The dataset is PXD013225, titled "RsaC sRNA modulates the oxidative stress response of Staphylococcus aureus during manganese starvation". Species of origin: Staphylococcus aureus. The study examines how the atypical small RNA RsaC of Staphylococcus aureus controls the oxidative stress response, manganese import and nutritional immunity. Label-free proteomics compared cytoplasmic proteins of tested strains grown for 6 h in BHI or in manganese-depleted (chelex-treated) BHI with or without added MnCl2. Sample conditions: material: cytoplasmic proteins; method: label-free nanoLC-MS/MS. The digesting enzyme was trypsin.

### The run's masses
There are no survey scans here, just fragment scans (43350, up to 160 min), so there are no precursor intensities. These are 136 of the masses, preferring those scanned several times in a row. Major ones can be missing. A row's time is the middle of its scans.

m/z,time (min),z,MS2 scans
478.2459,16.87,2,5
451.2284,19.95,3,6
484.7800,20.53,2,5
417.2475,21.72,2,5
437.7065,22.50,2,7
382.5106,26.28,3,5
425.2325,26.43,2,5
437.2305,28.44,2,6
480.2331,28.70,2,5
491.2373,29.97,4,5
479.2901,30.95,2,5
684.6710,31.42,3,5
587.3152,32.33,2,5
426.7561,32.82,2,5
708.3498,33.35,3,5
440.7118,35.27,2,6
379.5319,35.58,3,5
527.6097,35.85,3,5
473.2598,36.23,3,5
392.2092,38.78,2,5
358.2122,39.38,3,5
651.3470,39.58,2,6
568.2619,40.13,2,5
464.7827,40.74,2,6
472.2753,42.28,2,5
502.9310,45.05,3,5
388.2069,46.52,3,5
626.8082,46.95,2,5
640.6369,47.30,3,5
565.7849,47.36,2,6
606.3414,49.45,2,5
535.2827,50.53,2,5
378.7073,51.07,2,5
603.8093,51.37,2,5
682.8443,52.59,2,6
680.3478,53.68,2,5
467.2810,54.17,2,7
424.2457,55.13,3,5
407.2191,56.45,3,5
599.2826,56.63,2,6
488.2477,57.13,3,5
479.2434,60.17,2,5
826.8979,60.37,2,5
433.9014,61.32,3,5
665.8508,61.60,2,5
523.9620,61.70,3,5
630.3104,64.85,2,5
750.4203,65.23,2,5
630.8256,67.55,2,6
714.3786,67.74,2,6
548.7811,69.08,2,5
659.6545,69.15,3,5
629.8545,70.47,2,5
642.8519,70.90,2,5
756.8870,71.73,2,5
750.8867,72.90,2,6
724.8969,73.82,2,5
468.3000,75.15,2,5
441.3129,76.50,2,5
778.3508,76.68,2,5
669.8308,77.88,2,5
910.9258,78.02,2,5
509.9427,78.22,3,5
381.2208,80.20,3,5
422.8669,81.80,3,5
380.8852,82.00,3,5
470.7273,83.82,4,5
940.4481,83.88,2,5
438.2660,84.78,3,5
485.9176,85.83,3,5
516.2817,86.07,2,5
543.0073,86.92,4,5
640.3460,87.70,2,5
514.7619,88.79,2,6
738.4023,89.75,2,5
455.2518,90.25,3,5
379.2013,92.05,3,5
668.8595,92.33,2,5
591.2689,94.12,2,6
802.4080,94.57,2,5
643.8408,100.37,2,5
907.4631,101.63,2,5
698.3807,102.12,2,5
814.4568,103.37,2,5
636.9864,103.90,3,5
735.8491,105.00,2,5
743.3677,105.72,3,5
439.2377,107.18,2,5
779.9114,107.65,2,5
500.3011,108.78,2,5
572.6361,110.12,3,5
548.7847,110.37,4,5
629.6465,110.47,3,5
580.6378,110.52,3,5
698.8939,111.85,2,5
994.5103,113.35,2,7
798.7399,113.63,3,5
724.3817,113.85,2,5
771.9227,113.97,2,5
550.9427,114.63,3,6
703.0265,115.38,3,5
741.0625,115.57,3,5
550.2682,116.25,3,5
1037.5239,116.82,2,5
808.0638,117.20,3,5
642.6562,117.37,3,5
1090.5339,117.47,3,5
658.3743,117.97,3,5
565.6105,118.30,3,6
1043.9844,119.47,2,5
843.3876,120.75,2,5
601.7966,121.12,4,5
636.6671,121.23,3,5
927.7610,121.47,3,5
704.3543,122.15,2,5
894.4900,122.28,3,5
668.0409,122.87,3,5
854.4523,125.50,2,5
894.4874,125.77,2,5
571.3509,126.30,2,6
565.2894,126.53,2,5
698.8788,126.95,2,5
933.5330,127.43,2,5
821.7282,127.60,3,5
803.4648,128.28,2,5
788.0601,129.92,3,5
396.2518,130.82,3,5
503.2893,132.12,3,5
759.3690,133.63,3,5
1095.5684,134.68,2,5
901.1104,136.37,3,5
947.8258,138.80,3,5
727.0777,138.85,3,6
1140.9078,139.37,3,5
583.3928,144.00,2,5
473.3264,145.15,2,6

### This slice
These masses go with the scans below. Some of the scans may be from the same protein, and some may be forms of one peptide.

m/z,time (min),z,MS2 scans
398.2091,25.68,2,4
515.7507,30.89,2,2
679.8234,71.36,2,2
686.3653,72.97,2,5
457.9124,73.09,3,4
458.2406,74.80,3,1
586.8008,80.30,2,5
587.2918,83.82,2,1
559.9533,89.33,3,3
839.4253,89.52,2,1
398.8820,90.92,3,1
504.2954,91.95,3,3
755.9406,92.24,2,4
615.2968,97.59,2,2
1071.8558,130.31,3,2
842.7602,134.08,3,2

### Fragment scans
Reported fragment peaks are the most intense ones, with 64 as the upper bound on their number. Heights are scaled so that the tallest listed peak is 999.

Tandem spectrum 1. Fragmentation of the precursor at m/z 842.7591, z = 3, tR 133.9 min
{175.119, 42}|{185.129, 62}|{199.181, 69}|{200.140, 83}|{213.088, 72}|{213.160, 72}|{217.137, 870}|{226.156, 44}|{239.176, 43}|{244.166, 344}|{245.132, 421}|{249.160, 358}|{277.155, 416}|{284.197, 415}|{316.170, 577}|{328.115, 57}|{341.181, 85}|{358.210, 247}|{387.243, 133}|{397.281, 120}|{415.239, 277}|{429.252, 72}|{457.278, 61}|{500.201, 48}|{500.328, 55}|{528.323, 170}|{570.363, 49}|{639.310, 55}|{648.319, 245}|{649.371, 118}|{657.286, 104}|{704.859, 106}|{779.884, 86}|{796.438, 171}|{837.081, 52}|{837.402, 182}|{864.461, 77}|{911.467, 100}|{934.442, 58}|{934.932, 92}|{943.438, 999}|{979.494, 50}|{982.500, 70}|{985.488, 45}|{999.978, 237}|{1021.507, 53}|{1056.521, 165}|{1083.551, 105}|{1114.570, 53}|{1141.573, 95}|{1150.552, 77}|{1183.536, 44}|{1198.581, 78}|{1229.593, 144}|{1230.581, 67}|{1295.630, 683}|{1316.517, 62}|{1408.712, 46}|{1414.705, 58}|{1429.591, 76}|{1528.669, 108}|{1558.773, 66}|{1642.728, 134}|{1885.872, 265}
Possible peptides:
#1 MIAVLIPDDGSGKSYDYMLVNPK: 0.99
Protein: Peptide deformylase (def, P68826)
Assigned peaks: 244.166 [y2], 358.210 [y3], 457.278 [y4], 570.363 [y5], 864.461 [y7], 979.494 [y8], 1229.593 [y10], 1414.705 [y12], 1558.773 [y14], 779.884 [y14^2], 837.402 [y15^2], 1885.872 [y17], 943.438 [y17^2], 999.978 [y18^2], 1056.521 [y19^2], 1141.573 [y21^2], 245.132 [b2], 316.170 [b3], 415.239 [b4], 528.323 [b5], 226.156 [y2-H2O], 341.181 [y3-NH3], 934.932 [y17-NH3^2], 217.137 [a2], 387.243 [a4], 500.328 [a5], 837.081 [parent-NH3^3], 185.129 [int(IA)], 213.088 [int(PD)], 213.160 [int(VL)], 284.197 [int(IAV)], 328.115 [int(PDD)], 397.281 [int(IAVL)]

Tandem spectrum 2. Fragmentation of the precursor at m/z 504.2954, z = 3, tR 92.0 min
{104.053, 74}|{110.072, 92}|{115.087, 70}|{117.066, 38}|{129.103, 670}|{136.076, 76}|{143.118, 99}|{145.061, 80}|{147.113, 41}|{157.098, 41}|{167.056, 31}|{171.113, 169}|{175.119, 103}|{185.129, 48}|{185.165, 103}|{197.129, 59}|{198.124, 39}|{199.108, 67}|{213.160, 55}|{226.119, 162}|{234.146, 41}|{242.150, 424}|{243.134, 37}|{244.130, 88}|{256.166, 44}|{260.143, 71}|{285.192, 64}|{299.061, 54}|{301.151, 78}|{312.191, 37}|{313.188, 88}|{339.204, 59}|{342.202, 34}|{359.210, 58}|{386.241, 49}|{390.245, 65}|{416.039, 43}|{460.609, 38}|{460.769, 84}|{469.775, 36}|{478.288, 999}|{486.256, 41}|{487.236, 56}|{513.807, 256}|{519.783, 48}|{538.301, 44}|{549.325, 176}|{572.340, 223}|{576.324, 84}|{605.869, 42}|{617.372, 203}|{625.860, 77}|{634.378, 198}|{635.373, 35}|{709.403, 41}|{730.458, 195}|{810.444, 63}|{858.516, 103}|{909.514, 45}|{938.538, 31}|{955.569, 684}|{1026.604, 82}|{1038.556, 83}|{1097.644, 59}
Possible peptides:
#1 SGVGLAAPQINISKR: 0.99
Protein: Peptide deformylase (def, P68826)
Assigned peaks: 175.119 [y1], 390.245 [y3], 617.372 [y5], 730.458 [y6], 858.516 [y7], 955.569 [y8], 478.288 [y8^2], 1026.604 [y9], 513.807 [y9^2], 1097.644 [y10], 549.325 [y10^2], 605.869 [y11^2], 634.378 [y12^2], 145.061 [b2], 244.130 [b3], 301.151 [b4], 938.538 [y8-NH3], 469.775 [y8-NH3^2], 625.860 [y12-NH3^2], 226.119 [b3-H2O], 538.301 [b7-H2O], 117.066 [a2], 129.103 [int(GV-CO)], 143.118 [int(GL-CO)], 157.098 [int(GV)], 171.113 [int(GL)], 185.129 [int(LA)], 242.150 [int(QI)], 256.166 [int(LAA)], 313.188 [int(GLAA)], 339.204 [int(PQI)]

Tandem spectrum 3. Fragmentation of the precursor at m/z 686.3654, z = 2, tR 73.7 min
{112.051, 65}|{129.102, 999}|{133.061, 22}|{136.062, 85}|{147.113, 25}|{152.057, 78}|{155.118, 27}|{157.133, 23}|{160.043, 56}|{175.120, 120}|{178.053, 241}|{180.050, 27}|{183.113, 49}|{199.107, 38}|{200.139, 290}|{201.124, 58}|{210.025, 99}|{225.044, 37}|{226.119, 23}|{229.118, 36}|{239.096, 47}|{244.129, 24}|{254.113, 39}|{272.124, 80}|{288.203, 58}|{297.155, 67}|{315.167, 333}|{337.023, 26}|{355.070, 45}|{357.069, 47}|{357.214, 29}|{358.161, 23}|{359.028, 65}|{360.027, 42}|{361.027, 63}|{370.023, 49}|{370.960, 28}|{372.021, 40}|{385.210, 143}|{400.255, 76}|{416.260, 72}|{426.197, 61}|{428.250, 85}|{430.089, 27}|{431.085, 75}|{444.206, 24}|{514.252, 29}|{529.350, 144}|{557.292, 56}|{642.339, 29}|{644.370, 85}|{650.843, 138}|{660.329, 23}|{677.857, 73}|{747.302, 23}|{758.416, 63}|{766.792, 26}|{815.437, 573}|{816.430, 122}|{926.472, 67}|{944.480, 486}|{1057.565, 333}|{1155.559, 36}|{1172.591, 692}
Possible peptides:
#1 AKDIEGNDIQLR: 0.99
Protein: Peptide deformylase (def, P68826)
Assigned peaks: 175.120 [y1], 288.203 [y2], 416.260 [y3], 529.350 [y4], 644.370 [y5], 758.416 [y6], 815.437 [y7], 944.480 [y8], 1057.565 [y9], 1172.591 [y10], 650.843 [y11^2], 200.139 [b2], 315.167 [b3], 428.250 [b4], 557.292 [b5], 926.472 [y8-H2O], 1155.559 [y10-NH3], 642.339 [y11-NH3^2], 183.113 [b2-NH3], 297.155 [b3-H2O], 400.255 [a4], 677.857 [parent-NH3^2], 201.124 [int(DI-CO)], 229.118 [int(DI)], 244.129 [int(KD)], 357.214 [int(KDI)], 358.161 [int(DIE)]

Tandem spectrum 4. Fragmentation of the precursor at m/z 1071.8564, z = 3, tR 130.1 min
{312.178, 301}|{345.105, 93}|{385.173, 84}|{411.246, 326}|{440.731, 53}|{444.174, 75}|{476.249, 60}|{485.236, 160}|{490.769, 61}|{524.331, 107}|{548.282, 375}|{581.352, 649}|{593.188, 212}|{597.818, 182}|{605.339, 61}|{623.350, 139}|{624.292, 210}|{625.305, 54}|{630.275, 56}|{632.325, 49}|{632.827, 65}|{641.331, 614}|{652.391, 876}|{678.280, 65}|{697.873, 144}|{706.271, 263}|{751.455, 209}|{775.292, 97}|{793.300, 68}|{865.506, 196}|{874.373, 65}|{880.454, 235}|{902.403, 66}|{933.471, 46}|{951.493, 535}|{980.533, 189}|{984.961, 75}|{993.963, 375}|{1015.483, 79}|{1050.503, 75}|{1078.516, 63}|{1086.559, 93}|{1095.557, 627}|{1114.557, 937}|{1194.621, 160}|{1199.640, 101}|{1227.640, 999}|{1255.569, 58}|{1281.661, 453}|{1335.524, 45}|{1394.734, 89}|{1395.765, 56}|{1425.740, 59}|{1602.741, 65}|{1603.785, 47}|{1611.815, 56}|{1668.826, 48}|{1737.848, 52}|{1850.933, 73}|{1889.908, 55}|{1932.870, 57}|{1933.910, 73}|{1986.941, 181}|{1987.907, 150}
Possible peptides:
#1 IVSHSVQEAYLPTGEGC[Trioxidation]LSVDDNVAGLVHR: 0.90
Protein: Peptide deformylase (def, P68826)
Assigned peaks: 312.178 [y2], 411.246 [y3], 524.331 [y4], 581.352 [y5], 652.391 [y6], 751.455 [y7], 865.506 [y8], 980.533 [y9], 490.769 [y9^2], 1095.557 [y10], 548.282 [y10^2], 1194.621 [y11], 597.818 [y11^2], 1281.661 [y12], 641.331 [y12^2], 1394.734 [y13], 697.873 [y13^2], 1602.741 [y15], 1986.941 [y19], 993.963 [y19^2], 1050.503 [y20^2], 623.350 [b6], 880.454 [b8], 440.731 [b8^2], 951.493 [b9], 476.249 [b9^2], 1114.557 [b10], 1227.640 [b11], 1425.740 [b13], 1611.815 [b15], 1668.826 [b16], 632.325 [y12-H2O^2], 632.827 [y12-NH3^2], 984.961 [y19-H2O^2], 605.339 [b6-H2O], 933.471 [b9-H2O], 1086.559 [a10], 1199.640 [a11], 345.105 [int(DDN)], 385.173 [int(PTGE)], 444.174 [int(VDDN)], 593.188 [int(PTGEGC[Trioxidation])]

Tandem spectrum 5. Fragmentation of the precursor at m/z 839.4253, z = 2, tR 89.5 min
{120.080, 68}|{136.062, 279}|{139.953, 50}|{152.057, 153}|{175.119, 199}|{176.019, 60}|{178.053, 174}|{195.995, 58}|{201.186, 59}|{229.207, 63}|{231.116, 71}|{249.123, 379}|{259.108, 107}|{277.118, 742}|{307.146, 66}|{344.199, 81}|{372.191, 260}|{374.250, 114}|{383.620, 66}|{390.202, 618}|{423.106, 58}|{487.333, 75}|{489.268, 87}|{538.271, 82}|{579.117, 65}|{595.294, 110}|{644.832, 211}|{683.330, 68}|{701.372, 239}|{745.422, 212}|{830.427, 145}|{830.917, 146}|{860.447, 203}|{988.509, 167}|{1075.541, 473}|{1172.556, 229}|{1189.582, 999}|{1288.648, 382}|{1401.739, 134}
Possible peptides:
#1 EFLVNSQDEEIAKR: 0.99
Protein: Peptide deformylase (def, P68826)
Assigned peaks: 175.119 [y1], 374.250 [y3], 487.333 [y4], 745.422 [y6], 860.447 [y7], 988.509 [y8], 1075.541 [y9], 538.271 [y9^2], 1189.582 [y10], 595.294 [y10^2], 1288.648 [y11], 644.832 [y11^2], 1401.739 [y12], 701.372 [y12^2], 277.118 [b2], 390.202 [b3], 489.268 [b4], 1172.556 [y10-NH3], 259.108 [b2-H2O], 372.191 [b3-H2O], 249.123 [a2], 830.427 [parent-H2O^2], 830.917 [parent-NH3^2], 120.080 [F immonium]

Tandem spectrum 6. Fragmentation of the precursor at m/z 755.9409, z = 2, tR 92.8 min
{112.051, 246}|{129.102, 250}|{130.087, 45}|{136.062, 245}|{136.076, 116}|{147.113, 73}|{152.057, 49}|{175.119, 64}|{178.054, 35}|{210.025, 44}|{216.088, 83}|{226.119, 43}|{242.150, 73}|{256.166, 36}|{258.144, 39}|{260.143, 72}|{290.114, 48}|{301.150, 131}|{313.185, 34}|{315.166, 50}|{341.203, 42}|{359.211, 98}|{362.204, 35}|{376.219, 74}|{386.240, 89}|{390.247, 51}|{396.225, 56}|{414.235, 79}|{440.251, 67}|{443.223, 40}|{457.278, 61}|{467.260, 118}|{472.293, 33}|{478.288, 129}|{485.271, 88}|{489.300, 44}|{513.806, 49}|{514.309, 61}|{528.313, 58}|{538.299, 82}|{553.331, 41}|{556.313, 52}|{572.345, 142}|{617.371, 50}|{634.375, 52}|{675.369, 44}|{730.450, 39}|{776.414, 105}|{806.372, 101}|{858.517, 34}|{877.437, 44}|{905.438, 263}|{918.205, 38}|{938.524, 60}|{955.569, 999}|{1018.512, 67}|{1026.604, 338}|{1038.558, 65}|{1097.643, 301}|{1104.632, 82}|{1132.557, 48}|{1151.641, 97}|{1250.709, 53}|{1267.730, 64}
The same neutral mass as scan 2, in a different charge state. The peaks in common include that scan's y6, y7, y8, y8^2, y9, y9^2, y10 and y12^2.
Possible peptides:
#1 SGVGLAAPQINISKR: 0.99
Protein: Peptide deformylase (def, P68826)
Assigned peaks: 175.119 [y1], 390.247 [y3], 617.371 [y5], 730.450 [y6], 858.517 [y7], 955.569 [y8], 478.288 [y8^2], 1026.604 [y9], 513.806 [y9^2], 1097.643 [y10], 634.375 [y12^2], 301.150 [b4], 414.235 [b5], 485.271 [b6], 556.313 [b7], 226.119 [b3-H2O], 396.225 [b5-H2O], 467.260 [b6-H2O], 538.299 [b7-H2O], 386.240 [a5], 457.278 [a6], 528.313 [a7], 242.150 [int(QI)], 256.166 [int(LAA)], 313.185 [int(GLAA)], 315.166 [int(NIS)], 514.309 [y9^2 M+1]

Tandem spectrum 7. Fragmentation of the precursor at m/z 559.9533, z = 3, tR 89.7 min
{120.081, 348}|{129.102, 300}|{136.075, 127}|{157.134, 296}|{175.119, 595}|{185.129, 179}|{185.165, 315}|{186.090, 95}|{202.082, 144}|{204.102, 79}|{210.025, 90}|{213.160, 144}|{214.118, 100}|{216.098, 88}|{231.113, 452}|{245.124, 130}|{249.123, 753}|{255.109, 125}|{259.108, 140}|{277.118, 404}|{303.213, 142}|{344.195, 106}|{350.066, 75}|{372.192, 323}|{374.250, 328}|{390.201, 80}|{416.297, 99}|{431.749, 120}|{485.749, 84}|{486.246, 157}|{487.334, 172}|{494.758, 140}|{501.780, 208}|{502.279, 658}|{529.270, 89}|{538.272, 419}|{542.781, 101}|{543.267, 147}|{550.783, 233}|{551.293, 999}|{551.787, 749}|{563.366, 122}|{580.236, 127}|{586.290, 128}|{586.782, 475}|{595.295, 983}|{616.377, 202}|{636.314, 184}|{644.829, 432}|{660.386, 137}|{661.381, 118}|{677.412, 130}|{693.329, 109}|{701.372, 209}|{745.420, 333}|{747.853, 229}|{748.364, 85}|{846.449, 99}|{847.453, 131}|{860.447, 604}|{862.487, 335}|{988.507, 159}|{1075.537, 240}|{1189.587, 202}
Same neutral mass as scan 5, at another charge and at about the same time. The peaks in common include scan 5's y7, y8, y9, y9^2, y10, y10^2, y11^2 and y12^2.
Possible peptides:
#1 EFLVNSQDEEIAKR: 0.99
Protein: Peptide deformylase (def, P68826)
Assigned peaks: 175.119 [y1], 303.213 [y2], 374.250 [y3], 487.334 [y4], 616.377 [y5], 745.420 [y6], 860.447 [y7], 988.507 [y8], 494.758 [y8^2], 1075.537 [y9], 538.272 [y9^2], 1189.587 [y10], 595.295 [y10^2], 644.829 [y11^2], 701.372 [y12^2], 277.118 [b2], 390.201 [b3], 485.749 [y8-H2O^2], 486.246 [y8-NH3^2], 529.270 [y9-H2O^2], 586.782 [y10-NH3^2], 636.314 [y11-NH3^2], 259.108 [b2-H2O], 372.192 [b3-H2O], 586.290 [b5-NH3], 249.123 [a2], 157.134 [int(IA-CO)], 185.129 [int(IA)], 185.165 [int(LV-CO)], 202.082 [int(NS)], 213.160 [int(LV)], 214.118 [int(VN)], 216.098 [int(SQ)], 120.081 [F immonium]

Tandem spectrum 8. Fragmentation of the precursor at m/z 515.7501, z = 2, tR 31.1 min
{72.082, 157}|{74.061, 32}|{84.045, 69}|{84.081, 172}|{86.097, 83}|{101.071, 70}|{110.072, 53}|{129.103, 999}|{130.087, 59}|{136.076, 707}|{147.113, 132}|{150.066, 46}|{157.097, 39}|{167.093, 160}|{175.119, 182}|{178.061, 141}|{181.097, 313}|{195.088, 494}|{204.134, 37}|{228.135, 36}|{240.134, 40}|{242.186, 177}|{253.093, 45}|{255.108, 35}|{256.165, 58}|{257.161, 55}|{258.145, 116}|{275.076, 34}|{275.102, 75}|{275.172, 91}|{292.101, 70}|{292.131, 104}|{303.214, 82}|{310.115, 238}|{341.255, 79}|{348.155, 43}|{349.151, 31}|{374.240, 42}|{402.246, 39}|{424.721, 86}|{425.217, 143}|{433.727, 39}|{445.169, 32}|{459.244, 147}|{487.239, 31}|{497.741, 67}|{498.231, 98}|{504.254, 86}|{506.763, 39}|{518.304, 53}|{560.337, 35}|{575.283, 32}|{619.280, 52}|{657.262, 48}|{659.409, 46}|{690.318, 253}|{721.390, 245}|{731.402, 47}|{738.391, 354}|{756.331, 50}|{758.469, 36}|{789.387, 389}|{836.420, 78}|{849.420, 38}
Possible peptides:
#1 GHDPSYVQK: 0.99
Protein: Cytokinin riboside 5'-monophosphate phosphoribohydrolase (yvdD, A0A8S1I7A5)
Assigned peaks: 147.113 [y1], 275.172 [y2], 374.240 [y3], 721.390 [y6], 836.420 [y7], 487.239 [y8^2], 195.088 [b2], 310.115 [b3], 657.262 [b6], 756.331 [b7], 129.103 [y1-H2O], 130.087 [y1-NH3], 257.161 [y2-H2O], 258.145 [y2-NH3], 292.101 [b3-H2O], 167.093 [a2], 348.155 [int(PSY)], 575.283 [int(PSYVQ)], 72.082 [V immonium], 84.045 [Q-NH3 immonium], 84.081 [K-NH3 immonium], 101.071 [Q immonium], 110.072 [H immonium], 136.076 [Y immonium]
Looks chimeric with: LKVADNSGAR (2+), giving 175.119 [y1], 242.186 [b2], 341.255 [b3], 504.254 [y5], 619.280 [y6], 690.318 [y7], 789.387 [y8]

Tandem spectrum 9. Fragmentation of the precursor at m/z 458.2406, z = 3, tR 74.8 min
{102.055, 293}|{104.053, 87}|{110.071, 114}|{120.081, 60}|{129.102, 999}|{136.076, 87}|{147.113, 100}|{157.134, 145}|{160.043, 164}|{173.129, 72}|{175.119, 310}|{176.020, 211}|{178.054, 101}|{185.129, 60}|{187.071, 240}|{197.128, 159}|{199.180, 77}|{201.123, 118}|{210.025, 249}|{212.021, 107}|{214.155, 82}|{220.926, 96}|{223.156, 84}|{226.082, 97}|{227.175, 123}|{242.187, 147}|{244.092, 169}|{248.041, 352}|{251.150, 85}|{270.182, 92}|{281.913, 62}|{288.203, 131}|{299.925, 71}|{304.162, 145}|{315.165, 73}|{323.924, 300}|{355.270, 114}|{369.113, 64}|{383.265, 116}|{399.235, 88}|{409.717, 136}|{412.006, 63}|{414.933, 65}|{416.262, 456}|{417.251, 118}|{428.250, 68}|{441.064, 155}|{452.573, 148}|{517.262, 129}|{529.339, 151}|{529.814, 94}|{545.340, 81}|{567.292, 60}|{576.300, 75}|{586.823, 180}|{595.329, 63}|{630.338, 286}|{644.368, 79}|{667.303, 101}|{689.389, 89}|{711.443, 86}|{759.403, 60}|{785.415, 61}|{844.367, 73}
Relative to scan 3, the neutral mass is about 0.98 Da heavier. The peaks in common include scan 3's b3, b4, y1, y2, y3, y4 and y5. Moved by the same mass: scan 3's y6 to 759.403.
Possible peptides:
#1 AKDIEGN[Deamidated]DIQLR: 0.98
Protein: Peptide deformylase (def, P68826)
Assigned peaks: 175.119 [y1], 288.203 [y2], 416.262 [y3], 529.339 [y4], 644.368 [y5], 759.403 [y6], 315.165 [b3], 428.250 [b4], 844.367 [b8], 399.235 [y3-NH3], 102.055 [E immonium]

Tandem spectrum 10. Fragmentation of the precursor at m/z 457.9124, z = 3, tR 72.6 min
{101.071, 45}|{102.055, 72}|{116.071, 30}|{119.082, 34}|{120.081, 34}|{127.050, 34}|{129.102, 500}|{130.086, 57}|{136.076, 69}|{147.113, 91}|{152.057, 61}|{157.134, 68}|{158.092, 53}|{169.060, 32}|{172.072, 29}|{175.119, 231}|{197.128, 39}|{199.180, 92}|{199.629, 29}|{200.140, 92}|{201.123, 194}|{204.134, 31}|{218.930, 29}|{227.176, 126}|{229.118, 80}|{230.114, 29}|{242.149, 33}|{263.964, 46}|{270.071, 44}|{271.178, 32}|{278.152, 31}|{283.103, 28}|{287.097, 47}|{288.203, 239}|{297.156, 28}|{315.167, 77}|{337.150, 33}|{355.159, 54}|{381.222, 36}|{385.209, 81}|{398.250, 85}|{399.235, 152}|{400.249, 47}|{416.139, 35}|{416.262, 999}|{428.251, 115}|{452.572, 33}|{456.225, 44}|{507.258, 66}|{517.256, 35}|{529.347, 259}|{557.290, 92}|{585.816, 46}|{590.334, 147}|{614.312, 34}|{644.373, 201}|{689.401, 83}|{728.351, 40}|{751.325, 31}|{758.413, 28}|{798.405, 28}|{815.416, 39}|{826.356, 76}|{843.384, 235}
Same neutral mass as scan 3, in a different charge state. Recurring here: that scan's b4, b5, y1, y2, y3, y4, y5 and y6.
Possible peptides:
#1 AKDIEGNDIQLR: 0.98
Protein: Peptide deformylase (def, P68826)
Assigned peaks: 175.119 [y1], 288.203 [y2], 416.262 [y3], 529.347 [y4], 644.373 [y5], 758.413 [y6], 200.140 [b2], 315.167 [b3], 428.251 [b4], 557.290 [b5], 614.312 [b6], 728.351 [b7], 843.384 [b8], 158.092 [y1-NH3], 271.178 [y2-NH3], 398.250 [y3-H2O], 399.235 [y3-NH3], 798.405 [y7-NH3], 297.156 [b3-H2O], 826.356 [b8-NH3], 172.072 [int(GN)], 201.123 [int(DI-CO)], 229.118 [int(DI)], 242.149 [int(IQ)], 287.097 [int(GND)], 416.139 [int(EGND)], 101.071 [Q immonium], 102.055 [E immonium]

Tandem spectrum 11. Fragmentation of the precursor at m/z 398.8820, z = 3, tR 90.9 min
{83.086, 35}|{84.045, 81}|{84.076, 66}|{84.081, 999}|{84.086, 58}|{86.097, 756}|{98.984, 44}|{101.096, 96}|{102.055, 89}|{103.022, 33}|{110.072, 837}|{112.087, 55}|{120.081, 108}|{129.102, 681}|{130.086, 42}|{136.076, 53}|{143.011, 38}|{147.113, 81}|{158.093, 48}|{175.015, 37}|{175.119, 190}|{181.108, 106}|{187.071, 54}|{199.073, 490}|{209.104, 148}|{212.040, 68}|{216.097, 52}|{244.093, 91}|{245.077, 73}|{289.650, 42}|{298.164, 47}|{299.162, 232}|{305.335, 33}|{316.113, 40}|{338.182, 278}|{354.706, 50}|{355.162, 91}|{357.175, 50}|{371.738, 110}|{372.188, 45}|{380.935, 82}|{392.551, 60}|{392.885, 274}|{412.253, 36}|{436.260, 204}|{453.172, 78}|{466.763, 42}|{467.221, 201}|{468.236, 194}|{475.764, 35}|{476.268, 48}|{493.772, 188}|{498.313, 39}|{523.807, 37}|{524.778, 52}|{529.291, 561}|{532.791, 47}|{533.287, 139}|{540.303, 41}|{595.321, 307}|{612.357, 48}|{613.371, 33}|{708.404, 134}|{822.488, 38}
Possible peptides:
#1 HADELNAIRR: 0.98
Protein: Transcriptional repressor NrdR (nrdR, P67315)
Assigned peaks: 175.119 [y1], 371.738 [y6^2], 436.260 [y7^2], 493.772 [y8^2], 529.291 [y9^2], 209.104 [b2], 453.172 [b4], 158.093 [y1-NH3], 498.313 [y4-NH3], 612.357 [y5-NH3], 181.108 [a2], 392.885 [parent-H2O^3], 316.113 [int(ADE)], 357.175 [int(ELN)], 412.253 [int(LNAI)], 84.045 [E-H2O immonium], 86.097 [L/I immonium], 102.055 [E immonium], 110.072 [H immonium], 112.087 [R-NH3 immonium]

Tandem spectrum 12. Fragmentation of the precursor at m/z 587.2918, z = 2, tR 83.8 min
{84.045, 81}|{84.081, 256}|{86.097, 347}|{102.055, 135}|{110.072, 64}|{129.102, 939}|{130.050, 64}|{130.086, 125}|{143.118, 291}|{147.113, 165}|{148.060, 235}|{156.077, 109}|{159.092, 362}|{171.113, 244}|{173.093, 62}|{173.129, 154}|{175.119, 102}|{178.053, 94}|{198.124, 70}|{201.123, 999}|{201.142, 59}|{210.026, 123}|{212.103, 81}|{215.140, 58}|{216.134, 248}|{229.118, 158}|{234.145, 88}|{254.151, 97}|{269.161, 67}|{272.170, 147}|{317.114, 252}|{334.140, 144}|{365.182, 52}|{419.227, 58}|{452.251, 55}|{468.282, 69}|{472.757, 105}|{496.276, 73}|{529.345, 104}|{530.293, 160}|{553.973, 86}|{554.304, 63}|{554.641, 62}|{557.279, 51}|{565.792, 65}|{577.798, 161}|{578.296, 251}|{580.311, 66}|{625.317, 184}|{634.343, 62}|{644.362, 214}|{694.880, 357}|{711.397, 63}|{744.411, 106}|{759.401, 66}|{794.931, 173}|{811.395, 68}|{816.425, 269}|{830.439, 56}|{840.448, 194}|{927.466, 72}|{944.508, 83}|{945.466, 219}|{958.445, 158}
Relative to scan 9, this peptide measures about 199.13 Da lighter. The peaks in common include scan 9's y1, y4 and y6. Moved by the same mass: that scan's b4 to 229.118 (b2 here).
Possible peptides:
#1 DIEGN[Deamidated]DIQLR: 0.90
Protein: Peptide deformylase (def, P68826)
Assigned peaks: 175.119 [y1], 529.345 [y4], 759.401 [y6], 816.425 [y7], 945.466 [y8], 229.118 [b2], 201.123 [a2], 84.045 [E-H2O immonium], 86.097 [L/I immonium], 102.055 [E immonium]

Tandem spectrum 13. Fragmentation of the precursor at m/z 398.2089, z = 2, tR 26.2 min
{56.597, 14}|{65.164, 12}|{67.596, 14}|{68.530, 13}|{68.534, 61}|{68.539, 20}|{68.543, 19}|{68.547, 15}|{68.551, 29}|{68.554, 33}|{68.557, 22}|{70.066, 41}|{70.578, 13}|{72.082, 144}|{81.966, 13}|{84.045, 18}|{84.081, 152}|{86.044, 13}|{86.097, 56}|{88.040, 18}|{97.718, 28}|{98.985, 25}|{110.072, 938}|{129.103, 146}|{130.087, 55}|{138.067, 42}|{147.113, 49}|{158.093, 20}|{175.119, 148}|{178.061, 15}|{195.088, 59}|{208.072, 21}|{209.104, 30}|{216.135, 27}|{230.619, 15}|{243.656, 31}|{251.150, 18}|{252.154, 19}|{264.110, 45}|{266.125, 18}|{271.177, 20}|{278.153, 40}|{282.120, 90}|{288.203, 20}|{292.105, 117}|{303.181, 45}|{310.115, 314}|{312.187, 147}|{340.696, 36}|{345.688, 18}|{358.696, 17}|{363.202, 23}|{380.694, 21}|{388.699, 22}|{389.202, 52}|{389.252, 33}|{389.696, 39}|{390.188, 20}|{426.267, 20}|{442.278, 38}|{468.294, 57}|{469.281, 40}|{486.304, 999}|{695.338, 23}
Possible peptides:
#1 DGHPTLR: 0.99
Protein: Peptide deformylase (def, P68826)
Assigned peaks: 175.119 [y1], 288.203 [y2], 389.252 [y3], 486.304 [y4], 243.656 [y4^2], 312.187 [y5^2], 340.696 [y6^2], 310.115 [b3], 158.093 [y1-NH3], 271.177 [y2-NH3], 468.294 [y4-H2O], 469.281 [y4-NH3], 303.181 [y5-H2O^2], 292.105 [b3-H2O], 88.040 [a1], 282.120 [a3], 389.202 [parent-H2O^2], 389.696 [parent-NH3^2], 195.088 [int(GH)], 70.066 [P immonium], 86.097 [L/I immonium], 110.072 [H immonium]

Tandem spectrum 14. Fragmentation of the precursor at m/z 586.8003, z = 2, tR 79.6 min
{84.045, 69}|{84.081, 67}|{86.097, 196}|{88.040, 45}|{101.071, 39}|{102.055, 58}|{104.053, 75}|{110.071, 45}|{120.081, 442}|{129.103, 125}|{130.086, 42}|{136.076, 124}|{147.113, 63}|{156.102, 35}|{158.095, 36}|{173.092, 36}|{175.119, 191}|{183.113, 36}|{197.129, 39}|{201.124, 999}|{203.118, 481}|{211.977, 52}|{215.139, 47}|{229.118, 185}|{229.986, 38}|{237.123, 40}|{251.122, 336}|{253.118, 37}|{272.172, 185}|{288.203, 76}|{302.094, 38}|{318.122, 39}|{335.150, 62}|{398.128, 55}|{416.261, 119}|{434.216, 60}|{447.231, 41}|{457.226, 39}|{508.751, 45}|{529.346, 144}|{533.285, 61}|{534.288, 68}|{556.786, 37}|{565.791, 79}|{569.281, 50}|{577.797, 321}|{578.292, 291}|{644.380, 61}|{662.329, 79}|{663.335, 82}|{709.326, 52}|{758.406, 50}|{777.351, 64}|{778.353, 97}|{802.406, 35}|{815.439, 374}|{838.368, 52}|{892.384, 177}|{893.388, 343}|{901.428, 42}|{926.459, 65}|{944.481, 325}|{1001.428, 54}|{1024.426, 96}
Relative to scan 12, this peptide measures about 0.98 Da lighter. Shared peaks include that scan's b2, y1 and y4. Moved by the same mass: scan 12's y7 to 815.439, y8 to 944.481.
Possible peptides:
#1 DIEGNDIQLR: 0.99
Protein: Peptide deformylase (def, P68826)
Assigned peaks: 175.119 [y1], 288.203 [y2], 416.261 [y3], 529.346 [y4], 815.439 [y7], 944.481 [y8], 229.118 [b2], 158.095 [y1-NH3], 88.040 [a1], 201.124 [a2], 577.797 [parent-H2O^2], 578.292 [parent-NH3^2], 84.045 [E-H2O immonium], 86.097 [L/I immonium], 101.071 [Q immonium], 102.055 [E immonium]
Looks chimeric with: FMDDEVVC[Carbamidomethyl]R (2+), giving 335.150 [y2], 434.216 [y3], 533.285 [y4], 662.329 [y5], 777.351 [y6], 892.384 [y7]

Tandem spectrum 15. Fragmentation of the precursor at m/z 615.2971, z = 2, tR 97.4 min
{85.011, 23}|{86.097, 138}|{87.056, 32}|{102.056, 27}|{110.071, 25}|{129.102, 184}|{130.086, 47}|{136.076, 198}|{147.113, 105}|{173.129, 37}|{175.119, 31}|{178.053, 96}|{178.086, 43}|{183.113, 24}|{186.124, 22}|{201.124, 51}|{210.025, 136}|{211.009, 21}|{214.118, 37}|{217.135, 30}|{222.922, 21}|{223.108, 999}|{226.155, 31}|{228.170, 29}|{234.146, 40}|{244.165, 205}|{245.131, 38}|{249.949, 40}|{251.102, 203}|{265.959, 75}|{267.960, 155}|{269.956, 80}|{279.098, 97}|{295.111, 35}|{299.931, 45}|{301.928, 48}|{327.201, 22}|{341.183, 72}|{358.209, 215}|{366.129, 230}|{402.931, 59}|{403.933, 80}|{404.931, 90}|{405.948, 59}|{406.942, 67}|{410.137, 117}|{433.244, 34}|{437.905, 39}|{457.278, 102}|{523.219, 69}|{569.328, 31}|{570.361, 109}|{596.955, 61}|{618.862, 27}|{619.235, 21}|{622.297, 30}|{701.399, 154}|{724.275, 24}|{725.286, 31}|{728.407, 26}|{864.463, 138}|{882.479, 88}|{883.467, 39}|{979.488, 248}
Compared with scan 1, the neutral mass is about 1296.68 Da lighter. Recurring here: that scan's y2, y3, y4, y5, y7 and y8.
Possible peptides:
#1 SYDYMLVNPK: 0.99
Protein: Peptide deformylase (def, P68826)
Assigned peaks: 147.113 [y1], 244.165 [y2], 358.209 [y3], 457.278 [y4], 570.361 [y5], 701.399 [y6], 864.463 [y7], 979.488 [y8], 251.102 [b2], 366.129 [b3], 129.102 [y1-H2O], 130.086 [y1-NH3], 226.155 [y2-H2O], 341.183 [y3-NH3], 223.108 [a2], 186.124 [int(VN-CO)], 214.118 [int(VN)], 217.135 [int(ML-CO)], 245.131 [int(ML)], 279.098 [int(YD)], 295.111 [int(YM)], 327.201 [int(LVN)], 410.137 [int(DYM)], 523.219 [int(DYML)], 86.097 [L/I immonium], 87.056 [N immonium], 136.076 [Y immonium]

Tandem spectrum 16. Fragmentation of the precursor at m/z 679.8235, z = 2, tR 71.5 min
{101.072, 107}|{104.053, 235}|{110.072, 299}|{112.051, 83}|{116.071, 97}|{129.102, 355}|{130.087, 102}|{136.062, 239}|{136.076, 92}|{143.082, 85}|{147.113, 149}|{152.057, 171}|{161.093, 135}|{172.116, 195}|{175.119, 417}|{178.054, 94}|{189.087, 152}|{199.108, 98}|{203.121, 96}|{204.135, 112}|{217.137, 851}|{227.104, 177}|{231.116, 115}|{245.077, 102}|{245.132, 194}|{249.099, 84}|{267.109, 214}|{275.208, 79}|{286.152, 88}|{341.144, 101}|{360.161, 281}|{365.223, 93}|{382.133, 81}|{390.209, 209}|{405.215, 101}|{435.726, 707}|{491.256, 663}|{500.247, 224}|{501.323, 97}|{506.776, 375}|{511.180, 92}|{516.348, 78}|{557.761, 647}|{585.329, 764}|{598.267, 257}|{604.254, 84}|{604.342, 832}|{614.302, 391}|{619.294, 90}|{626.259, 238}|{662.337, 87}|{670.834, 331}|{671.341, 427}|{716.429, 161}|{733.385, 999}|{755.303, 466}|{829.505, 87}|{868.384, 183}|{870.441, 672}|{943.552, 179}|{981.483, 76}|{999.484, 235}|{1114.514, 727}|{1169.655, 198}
Possible peptides:
#1 MLDEHEITSQR: 0.99
Protein: Cytokinin riboside 5'-monophosphate phosphoribohydrolase (yvdD, A0A8S1I7A5)
Assigned peaks: 175.119 [y1], 390.209 [y3], 491.256 [y4], 604.342 [y5], 733.385 [y6], 870.441 [y7], 435.726 [y7^2], 999.484 [y8], 500.247 [y8^2], 1114.514 [y9], 557.761 [y9^2], 614.302 [y10^2], 245.132 [b2], 360.161 [b3], 626.259 [b5], 755.303 [b6], 868.384 [b7], 286.152 [y2-NH3], 981.483 [y8-H2O], 217.137 [a2], 598.267 [a5], 245.077 [int(DE)], 249.099 [int(EH-H2O)], 267.109 [int(EH)], 382.133 [int(DEH)], 511.180 [int(DEHE)], 101.072 [Q immonium], 104.053 [M immonium], 110.072 [H immonium]
Looks chimeric with: STPENLAEQIKK (2+), giving 147.113 [y1], 189.087 [b2], 275.208 [y2], 516.348 [y4], 716.429 [y6], 943.552 [y8], 1169.655 [y10]

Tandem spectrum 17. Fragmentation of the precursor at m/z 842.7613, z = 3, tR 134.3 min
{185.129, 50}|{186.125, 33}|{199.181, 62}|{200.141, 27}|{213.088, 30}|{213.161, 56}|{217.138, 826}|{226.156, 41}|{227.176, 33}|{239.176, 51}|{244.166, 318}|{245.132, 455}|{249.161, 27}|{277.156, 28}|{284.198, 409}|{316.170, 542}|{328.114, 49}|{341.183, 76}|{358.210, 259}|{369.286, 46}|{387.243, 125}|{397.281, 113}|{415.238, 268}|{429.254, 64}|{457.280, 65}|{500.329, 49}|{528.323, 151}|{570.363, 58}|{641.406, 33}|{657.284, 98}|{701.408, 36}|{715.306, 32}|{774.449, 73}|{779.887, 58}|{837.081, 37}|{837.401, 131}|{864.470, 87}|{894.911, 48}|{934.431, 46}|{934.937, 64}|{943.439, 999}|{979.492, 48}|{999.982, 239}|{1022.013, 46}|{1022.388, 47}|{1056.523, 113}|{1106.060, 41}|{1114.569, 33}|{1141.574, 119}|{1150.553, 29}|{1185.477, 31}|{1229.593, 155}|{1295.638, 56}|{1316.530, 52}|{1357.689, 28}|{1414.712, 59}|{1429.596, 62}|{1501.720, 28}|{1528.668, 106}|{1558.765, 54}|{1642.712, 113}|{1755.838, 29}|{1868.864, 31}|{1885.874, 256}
Same precursor as scan 1 and at about the same time. Recurring here: scan 1's y14, y14^2, y15^2, y17, y17^2, y18^2, y19^2 and y21^2.
Possible peptides:
#1 MIAVLIPDDGSGKSYDYMLVNPK: 0.99
Protein: Peptide deformylase (def, P68826)
Assigned peaks: 244.166 [y2], 358.210 [y3], 457.280 [y4], 570.363 [y5], 701.408 [y6], 864.470 [y7], 979.492 [y8], 1229.593 [y10], 1357.689 [y11], 1414.712 [y12], 1558.765 [y14], 779.887 [y14^2], 837.401 [y15^2], 894.911 [y16^2], 1885.874 [y17], 943.439 [y17^2], 999.982 [y18^2], 1056.523 [y19^2], 1106.060 [y20^2], 1141.574 [y21^2], 245.132 [b2], 316.170 [b3], 415.238 [b4], 528.323 [b5], 641.406 [b6], 226.156 [y2-H2O], 341.183 [y3-NH3], 934.431 [y17-H2O^2], 217.138 [a2], 387.243 [a4], 500.329 [a5], 837.081 [parent-NH3^3], 185.129 [int(IA)], 186.125 [int(GK)], 199.181 [int(LI-CO)], 213.088 [int(PD)], 213.161 [int(VL)], 227.176 [int(LI)], 284.198 [int(IAV)], 328.114 [int(PDD)], 397.281 [int(IAVL)], 934.937 [y17-H2O^2 M+1]

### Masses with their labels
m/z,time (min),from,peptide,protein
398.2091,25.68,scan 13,DGHPTLR,def
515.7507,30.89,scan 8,GHDPSYVQK,yvdD
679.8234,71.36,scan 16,MLDEHEITSQR,yvdD
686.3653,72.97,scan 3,AKDIEGNDIQLR,def
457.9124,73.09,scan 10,AKDIEGNDIQLR,def
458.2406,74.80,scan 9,AKDIEGN[Deamidated]DIQLR,def
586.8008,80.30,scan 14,DIEGNDIQLR,def
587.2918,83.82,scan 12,DIEGN[Deamidated]DIQLR,def
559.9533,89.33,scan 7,EFLVNSQDEEIAKR,def
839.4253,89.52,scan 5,EFLVNSQDEEIAKR,def
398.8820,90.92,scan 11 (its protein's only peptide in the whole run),HADELNAIRR,nrdR (rests on one peptide)
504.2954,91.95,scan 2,SGVGLAAPQINISKR,def
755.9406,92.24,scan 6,SGVGLAAPQINISKR,def
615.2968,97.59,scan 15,SYDYMLVNPK,def
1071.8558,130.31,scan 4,IVSHSVQEAYLPTGEGC[Trioxidation]LSVDDNVAGLVHR,def
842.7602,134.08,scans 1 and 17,MIAVLIPDDGSGKSYDYMLVNPK,def

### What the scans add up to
- Scans 1, 2, 3, 4, 5, 6, 7, 9, 10, 12, 13, 14, 15 and 17: 8 peptides of Peptide deformylase (def, P68826). These scans cover residues 10-16, 39-52, 57-124 and 132-143 of its 183 residues.
- Scans 8 and 16: 2 peptides of Cytokinin riboside 5'-monophosphate phosphoribohydrolase (yvdD, A0A8S1I7A5). These scans cover residues 13-21 and 67-77 of its 188 residues.